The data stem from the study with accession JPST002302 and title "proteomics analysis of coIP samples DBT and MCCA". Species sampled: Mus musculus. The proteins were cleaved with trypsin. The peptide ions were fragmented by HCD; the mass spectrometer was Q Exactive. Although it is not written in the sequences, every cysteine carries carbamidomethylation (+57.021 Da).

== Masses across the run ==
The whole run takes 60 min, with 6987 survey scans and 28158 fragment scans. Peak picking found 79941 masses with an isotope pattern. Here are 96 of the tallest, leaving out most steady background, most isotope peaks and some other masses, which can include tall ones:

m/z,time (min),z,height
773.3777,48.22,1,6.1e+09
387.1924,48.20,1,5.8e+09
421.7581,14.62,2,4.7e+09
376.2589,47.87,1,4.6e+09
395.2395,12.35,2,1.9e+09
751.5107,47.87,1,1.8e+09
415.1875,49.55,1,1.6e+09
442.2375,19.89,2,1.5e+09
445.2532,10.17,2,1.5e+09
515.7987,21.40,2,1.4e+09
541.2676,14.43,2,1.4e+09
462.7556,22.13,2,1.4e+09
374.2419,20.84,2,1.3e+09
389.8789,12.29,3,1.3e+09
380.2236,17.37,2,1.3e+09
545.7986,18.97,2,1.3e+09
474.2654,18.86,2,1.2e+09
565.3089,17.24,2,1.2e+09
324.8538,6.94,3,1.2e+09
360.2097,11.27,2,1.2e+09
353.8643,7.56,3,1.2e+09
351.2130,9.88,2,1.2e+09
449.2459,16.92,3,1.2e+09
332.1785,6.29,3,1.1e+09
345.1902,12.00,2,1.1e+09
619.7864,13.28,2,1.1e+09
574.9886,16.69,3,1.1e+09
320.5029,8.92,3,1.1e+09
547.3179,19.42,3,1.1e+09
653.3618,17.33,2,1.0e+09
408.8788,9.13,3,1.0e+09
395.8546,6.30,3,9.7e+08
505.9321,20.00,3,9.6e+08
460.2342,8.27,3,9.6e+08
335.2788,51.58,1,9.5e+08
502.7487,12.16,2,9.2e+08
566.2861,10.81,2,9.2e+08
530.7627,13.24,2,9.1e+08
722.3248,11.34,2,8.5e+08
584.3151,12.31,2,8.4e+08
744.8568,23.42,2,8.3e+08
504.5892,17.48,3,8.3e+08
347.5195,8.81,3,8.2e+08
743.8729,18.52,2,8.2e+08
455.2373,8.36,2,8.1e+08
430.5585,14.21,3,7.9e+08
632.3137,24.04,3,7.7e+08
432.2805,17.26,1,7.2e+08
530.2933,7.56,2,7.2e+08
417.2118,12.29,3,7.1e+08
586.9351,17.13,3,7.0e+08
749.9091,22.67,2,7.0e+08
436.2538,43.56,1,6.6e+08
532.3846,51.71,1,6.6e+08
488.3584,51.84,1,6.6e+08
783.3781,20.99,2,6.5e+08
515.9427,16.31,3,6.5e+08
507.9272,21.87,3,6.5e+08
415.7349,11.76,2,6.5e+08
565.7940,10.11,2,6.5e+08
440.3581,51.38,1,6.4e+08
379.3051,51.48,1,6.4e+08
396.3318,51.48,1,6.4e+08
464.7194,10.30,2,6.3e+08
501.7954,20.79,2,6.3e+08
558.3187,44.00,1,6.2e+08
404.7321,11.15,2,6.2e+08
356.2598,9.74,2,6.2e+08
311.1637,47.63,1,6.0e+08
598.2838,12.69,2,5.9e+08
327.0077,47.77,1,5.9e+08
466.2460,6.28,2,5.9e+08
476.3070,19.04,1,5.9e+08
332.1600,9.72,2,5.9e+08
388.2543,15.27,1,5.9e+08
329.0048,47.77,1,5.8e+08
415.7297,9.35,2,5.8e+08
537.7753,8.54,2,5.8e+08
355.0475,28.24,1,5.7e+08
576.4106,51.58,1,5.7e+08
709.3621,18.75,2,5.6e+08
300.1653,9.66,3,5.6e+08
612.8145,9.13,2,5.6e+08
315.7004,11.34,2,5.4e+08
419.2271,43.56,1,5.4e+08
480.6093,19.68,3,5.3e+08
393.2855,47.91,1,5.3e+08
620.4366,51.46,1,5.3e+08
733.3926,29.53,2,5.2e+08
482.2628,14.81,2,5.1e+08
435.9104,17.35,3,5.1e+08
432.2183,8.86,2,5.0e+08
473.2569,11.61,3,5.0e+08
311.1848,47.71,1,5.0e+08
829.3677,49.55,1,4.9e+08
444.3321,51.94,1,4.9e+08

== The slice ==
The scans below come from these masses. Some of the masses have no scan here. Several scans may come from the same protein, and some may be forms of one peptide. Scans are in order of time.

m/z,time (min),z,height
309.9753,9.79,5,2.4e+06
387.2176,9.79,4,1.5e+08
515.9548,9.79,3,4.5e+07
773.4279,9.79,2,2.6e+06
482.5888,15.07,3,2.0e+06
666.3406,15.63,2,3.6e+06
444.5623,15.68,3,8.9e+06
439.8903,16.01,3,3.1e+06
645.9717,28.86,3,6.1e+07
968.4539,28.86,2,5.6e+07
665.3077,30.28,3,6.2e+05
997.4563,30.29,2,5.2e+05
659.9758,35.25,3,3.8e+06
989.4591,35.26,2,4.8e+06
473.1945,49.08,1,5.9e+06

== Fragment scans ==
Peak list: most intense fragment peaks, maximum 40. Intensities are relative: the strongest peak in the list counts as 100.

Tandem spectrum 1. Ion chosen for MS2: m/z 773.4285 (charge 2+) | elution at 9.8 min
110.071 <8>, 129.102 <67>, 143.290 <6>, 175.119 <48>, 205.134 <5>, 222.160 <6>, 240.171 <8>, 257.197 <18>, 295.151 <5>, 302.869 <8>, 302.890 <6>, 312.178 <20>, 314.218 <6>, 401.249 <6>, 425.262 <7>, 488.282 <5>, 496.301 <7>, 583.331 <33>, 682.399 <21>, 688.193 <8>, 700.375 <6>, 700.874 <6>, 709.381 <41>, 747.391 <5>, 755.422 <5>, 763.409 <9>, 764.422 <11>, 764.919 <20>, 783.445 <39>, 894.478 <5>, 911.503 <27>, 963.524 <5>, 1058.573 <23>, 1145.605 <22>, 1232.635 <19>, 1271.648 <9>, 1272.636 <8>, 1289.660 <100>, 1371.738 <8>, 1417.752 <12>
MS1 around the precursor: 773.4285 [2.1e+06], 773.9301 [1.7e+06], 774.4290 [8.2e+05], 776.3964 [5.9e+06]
Sequences that fit:
- KKGSSFQTVSALHR, confident
What each peak is: y12+ 1289.660, y1+ 175.119, y13++ 709.381, y7+ 783.445, y5+ 583.331, y8+ 911.503, y9+ 1058.573, y10+ 1145.605, y6+ 682.399, p-NH3++ 764.919, y2+ 312.178, y11+ 1232.635, b2+ 257.197, y13+ 1417.752, p-H2O++ 764.422, y12-H2O+ 1271.648, b7+ 763.409, y12-NH3+ 1272.636, b13+ 1371.738, b2-NH3+ 240.171, H immonium 110.071, y4+ 496.301, y3+ 425.262, y13-H2O++ isotope 700.874, b4+ 401.249, y13-H2O++ 700.375, b3+ 314.218, b5+ 488.282, y8-NH3+ 894.478, b9+ 963.524, y2-NH3+ 295.151

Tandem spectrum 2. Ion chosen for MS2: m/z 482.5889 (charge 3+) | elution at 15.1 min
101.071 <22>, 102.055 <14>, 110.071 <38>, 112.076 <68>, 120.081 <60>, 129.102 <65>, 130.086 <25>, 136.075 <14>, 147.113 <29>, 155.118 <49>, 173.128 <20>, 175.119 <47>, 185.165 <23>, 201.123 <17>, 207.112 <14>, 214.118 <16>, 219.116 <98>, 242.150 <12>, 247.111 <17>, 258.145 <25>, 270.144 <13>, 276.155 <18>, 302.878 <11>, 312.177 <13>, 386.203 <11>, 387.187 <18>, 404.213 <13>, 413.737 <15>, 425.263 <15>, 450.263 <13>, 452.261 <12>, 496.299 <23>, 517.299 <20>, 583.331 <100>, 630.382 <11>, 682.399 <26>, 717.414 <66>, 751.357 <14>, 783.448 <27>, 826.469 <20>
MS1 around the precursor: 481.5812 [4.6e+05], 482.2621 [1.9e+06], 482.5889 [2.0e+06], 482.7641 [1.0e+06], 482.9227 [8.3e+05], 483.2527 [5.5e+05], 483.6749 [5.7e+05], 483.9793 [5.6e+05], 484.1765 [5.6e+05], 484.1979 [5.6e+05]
Sequences that fit:
- KGS[Formyl]SFQTVSALHR, unlikely
- KGSS[Formyl]FQTVSALHR, unlikely
- K[Formyl]GSSFQTVSALHR, unlikely
The peaks do not settle the modification site.
What each peak is, assuming the first: y5+ 583.331, F immonium 120.081, y1+ 175.119, H immonium 110.071, y7+ 783.448, y6+ 682.399, int VSA 258.145, y4+ 496.299, Q immonium 101.071, y3+ 425.263, y2+ 312.177

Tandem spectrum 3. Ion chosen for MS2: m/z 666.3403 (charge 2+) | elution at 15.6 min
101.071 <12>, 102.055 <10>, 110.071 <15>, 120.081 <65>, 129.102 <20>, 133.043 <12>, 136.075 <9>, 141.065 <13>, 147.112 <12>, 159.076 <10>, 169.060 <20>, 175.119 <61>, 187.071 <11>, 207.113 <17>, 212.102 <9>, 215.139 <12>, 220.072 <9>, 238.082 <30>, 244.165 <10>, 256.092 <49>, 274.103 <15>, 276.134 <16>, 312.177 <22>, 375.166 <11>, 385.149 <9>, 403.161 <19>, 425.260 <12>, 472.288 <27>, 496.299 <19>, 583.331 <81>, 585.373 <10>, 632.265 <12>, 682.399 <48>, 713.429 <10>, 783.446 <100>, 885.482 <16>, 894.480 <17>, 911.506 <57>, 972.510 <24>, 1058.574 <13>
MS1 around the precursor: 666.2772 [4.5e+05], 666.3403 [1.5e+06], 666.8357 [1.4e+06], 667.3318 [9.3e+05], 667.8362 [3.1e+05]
Against scan 1, this peptide measures about 214.18 Da lighter. The peaks in common include scan 1's y2+, y3+, y4+, y5+, y6+, y7+, y8+ and y9+. Shifted by that mass: that scan's b4+ to 187.071 (b2+ here), b5+ to 274.103 (b3+ here).
Sequences that fit:
- [Acetyl]-GSSFQTVSALHR, probable
What each peak is: y7+ 783.446, y5+ 583.331, F immonium 120.081, y1+ 175.119, y8+ 911.506, b3-H2O+ 256.092, y6+ 682.399, y2+ 312.177, b2-H2O+ 169.060, y4+ 496.299, b4-H2O+ 403.161, y8-NH3+ 894.480, int FQ 276.134, b3+ 274.103, H immonium 110.071, y9+ 1058.574, Q immonium 101.071, y3+ 425.260, b6-H2O+ 632.265, b2+ 187.071, a2+ 159.076

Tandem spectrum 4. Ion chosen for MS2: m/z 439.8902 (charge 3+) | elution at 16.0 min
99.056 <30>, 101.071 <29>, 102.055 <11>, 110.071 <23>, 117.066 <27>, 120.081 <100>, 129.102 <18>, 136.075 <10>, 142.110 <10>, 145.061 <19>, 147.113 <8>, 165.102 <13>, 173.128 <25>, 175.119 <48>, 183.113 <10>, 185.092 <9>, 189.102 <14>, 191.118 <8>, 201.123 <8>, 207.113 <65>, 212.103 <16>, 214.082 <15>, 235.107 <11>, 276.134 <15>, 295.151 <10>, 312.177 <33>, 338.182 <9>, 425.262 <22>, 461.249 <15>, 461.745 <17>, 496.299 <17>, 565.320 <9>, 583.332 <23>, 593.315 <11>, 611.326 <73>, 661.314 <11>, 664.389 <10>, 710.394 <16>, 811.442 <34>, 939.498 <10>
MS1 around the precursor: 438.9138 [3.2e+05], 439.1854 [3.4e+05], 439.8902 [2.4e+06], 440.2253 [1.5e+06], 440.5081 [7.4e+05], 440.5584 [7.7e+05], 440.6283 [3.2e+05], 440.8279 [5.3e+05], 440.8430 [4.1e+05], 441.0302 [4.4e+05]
Against scan 3, this peptide measures about 14.02 Da lighter. Recurring here: scan 3's y1+, y2+, y3+ and y4+.
Sequences that fit:
- GSSFQTVS[Formyl]ALHR, probable
What each peak is: F immonium 120.081, y5+ 611.326, int SF-CO 207.113, y1+ 175.119, y7+ 811.442, y2+ 312.177, Q immonium 101.071, a2+ 117.066, int TV-CO 173.128, H immonium 110.071, y3+ 425.262, b2+ 145.061, y4+ 496.299, y8-NH3++ 461.745, y6+ 710.394, b3-H2O+ 214.082, int FQ 276.134, y8-H2O++ 461.249, y5-H2O+ 593.315, int SF 235.107, y8+ 939.498, int TV-H2O 183.113, y2-NH3+ 295.151, int TV 201.123

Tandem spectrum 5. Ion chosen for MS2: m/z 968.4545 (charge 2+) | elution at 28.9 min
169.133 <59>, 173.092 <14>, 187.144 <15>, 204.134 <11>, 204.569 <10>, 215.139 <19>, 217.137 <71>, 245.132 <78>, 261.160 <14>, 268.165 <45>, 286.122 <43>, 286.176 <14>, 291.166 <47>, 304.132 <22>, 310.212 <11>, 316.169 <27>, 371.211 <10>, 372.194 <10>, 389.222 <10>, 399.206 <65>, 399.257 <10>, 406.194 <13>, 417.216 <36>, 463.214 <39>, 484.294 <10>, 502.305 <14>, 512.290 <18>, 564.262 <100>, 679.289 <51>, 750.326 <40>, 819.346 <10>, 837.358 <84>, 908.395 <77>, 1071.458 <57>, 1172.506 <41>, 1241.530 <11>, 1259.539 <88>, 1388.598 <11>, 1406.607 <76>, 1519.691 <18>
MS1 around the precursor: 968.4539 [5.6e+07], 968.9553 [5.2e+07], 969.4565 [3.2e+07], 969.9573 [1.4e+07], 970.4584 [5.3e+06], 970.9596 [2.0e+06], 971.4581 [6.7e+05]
Sequences that fit:
- LMATLFSTYASADTGDSGK, confident
What each peak is: y6+ 564.262, y13+ 1259.539, y9+ 837.358, b2+ 245.132, y10+ 908.395, y14+ 1406.607, a2+ 217.137, b4-H2O+ 399.206, y11+ 1071.458, y7+ 679.289, y3+ 291.166, int ATL-H2O 268.165, int MAT-H2O 286.122, y12+ 1172.506, y8+ 750.326, y5+ 463.214, b4+ 417.216, b3+ 316.169, int MAT 304.132, int TL 215.139, y15+ 1519.691, b5-H2O+ 512.290, int TL-CO 187.144, int AT 173.092, int LF 261.160, int ATL 286.176, y4+ 406.194, y2+ 204.134, y14-H2O+ 1388.598, y13-H2O+ 1241.530, a4+ 389.222, y9-H2O+ 819.346

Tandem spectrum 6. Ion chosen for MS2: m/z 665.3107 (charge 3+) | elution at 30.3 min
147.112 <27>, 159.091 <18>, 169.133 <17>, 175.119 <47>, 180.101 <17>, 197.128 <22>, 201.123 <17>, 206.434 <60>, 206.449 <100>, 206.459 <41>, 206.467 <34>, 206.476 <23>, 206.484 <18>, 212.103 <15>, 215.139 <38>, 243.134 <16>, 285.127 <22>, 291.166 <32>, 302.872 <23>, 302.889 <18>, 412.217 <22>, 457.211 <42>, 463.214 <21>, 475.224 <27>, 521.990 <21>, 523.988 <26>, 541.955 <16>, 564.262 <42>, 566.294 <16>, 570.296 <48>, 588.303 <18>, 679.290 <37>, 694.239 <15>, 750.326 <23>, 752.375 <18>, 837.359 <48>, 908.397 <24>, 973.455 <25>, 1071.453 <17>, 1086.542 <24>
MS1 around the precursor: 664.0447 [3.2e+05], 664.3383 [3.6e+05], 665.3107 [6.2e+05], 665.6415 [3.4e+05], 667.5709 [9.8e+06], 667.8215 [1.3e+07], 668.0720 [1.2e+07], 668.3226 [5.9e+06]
Against scan 5, this peptide measures about 58.02 Da heavier. The peaks in common include that scan's y3+, y5+, y6+, y7+, y8+, y9+, y10+ and y11+. Shifted by that mass: scan 5's b4+ to 475.224.
Sequences that fit:
- [Acetyl]-LM[Oxidation]ATLFSTYASADTGDSGK, probable
What each peak is: b5-H2O+ 570.296, y9+ 837.359, y6+ 564.262, b4-H2O+ 457.211, y7+ 679.290, y3+ 291.166, y1+ 147.112, b4+ 475.224, y10+ 908.397, y8+ 750.326, b2-H2O+ 285.127, y5+ 463.214, b5+ 588.303, y11+ 1071.453

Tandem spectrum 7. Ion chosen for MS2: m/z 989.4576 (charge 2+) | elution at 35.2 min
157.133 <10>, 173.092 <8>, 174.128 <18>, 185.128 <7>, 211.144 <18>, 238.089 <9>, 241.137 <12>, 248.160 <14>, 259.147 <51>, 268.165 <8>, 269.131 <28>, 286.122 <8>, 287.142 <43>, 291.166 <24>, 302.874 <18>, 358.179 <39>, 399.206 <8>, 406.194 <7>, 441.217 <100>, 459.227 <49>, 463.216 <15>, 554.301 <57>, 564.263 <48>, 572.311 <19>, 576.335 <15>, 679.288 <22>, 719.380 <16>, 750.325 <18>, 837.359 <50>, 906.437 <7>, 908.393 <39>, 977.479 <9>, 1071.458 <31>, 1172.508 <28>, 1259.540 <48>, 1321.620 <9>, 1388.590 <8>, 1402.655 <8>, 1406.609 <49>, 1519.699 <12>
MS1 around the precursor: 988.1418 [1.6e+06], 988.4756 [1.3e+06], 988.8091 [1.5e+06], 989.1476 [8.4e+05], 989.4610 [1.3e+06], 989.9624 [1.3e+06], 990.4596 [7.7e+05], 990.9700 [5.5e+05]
Compared with scan 6, this peptide measures about 16.01 Da lighter. The peaks in common include that scan's y3+, y5+, y6+, y7+, y8+, y9+, y10+ and y11+.
Sequences that fit:
- [Acetyl]-LMATLFSTYASADTGDSGK, probable
What each peak is: b4-H2O+ 441.217, b5-H2O+ 554.301, a2+ 259.147, y9+ 837.359, y14+ 1406.609, b4+ 459.227, y13+ 1259.540, y6+ 564.263, b2+ 287.142, b3+ 358.179, y10+ 908.393, y11+ 1071.458, y12+ 1172.508, b2-H2O+ 269.131, y3+ 291.166, y7+ 679.288, b5+ 572.311, y8+ 750.325, b6+ 719.380, y5+ 463.216, y15+ 1519.699, int AT 173.092, y14-H2O+ 1388.590, y4+ 406.194

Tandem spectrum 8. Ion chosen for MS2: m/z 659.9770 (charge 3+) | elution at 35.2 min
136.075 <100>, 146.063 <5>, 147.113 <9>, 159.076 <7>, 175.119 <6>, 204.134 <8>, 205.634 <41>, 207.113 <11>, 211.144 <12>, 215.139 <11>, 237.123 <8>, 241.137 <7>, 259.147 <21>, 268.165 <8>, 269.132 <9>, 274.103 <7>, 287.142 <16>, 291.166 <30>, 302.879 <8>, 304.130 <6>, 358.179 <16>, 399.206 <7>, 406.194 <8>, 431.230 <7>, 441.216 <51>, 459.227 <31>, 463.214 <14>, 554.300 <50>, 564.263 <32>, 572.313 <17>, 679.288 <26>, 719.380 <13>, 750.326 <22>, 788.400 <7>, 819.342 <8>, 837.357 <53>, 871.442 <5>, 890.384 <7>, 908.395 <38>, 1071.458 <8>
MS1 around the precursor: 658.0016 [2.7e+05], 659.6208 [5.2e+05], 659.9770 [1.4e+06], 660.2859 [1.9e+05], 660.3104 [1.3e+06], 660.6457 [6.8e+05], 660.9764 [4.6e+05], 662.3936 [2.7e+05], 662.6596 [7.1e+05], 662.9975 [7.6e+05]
Relative to scan 6, this peptide measures about 16.00 Da lighter. The peaks in common include scan 6's y3+, y5+, y6+, y7+, y8+, y9+, y10+ and y11+. Moved by the same mass: that scan's b4+ to 459.227, b5+ to 572.313.
Sequences that fit:
- [Delta:H(2)C(2)]-LM[Oxidation]ATLFSTYASADTGDSGK, probable
What each peak is: Y immonium 136.075, y9+ 837.357, b4-H2O+ 441.216, b5-H2O+ 554.300, y10+ 908.395, y6+ 564.263, b4+ 459.227, y3+ 291.166, y7+ 679.288, y8+ 750.326, a2+ 259.147, b5+ 572.313, b3+ 358.179, b2+ 287.142, y5+ 463.214, b6+ 719.380, int TL 215.139, y1+ 147.113, b2-H2O+ 269.132, y2+ 204.134, y11+ 1071.458, y9-H2O+ 819.342, y4+ 406.194, b7-H2O+ 788.400, int SAD 274.103, int AS 159.076, y10-H2O+ 890.384, a4+ 431.230

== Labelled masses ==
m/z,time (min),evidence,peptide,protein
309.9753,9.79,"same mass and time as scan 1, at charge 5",KKGSSFQTVSALHR,Myh6 (or a close relative)
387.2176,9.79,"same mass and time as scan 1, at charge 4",KKGSSFQTVSALHR,Myh6 (or a close relative)
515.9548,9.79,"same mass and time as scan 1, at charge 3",KKGSSFQTVSALHR,Myh6 (or a close relative)
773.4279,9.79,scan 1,KKGSSFQTVSALHR,Myh6 (or a close relative)
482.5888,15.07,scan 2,KGS[Formyl]SFQTVSALHR (site uncertain),Myh6 (or a close relative)
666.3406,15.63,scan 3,[Acetyl]-GSSFQTVSALHR,Myh6 (or a close relative)
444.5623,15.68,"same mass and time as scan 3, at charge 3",[Acetyl]-GSSFQTVSALHR,Myh6 (or a close relative)
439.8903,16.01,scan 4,GSSFQTVS[Formyl]ALHR,Myh6 (or a close relative)
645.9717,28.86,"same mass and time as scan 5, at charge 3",LMATLFSTYASADTGDSGK,Myh6
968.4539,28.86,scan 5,LMATLFSTYASADTGDSGK,Myh6
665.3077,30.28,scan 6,[Acetyl]-LM[Oxidation]ATLFSTYASADTGDSGK,Myh6
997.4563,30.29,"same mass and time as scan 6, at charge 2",[Acetyl]-LM[Oxidation]ATLFSTYASADTGDSGK,Myh6
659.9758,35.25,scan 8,[Delta:H(2)C(2)]-LM[Oxidation]ATLFSTYASADTGDSGK,Myh6
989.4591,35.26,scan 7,[Acetyl]-LMATLFSTYASADTGDSGK,Myh6
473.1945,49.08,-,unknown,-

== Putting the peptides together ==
- Scans 1, 2, 3, 4, 5, 6, 7 and 8: 4 peptides of Myosin-6 (Myh6, Q02566). These scans cover residues 617-635 and 641-654 of its 1938 residues. 3 of the peptides could also come from a close relative.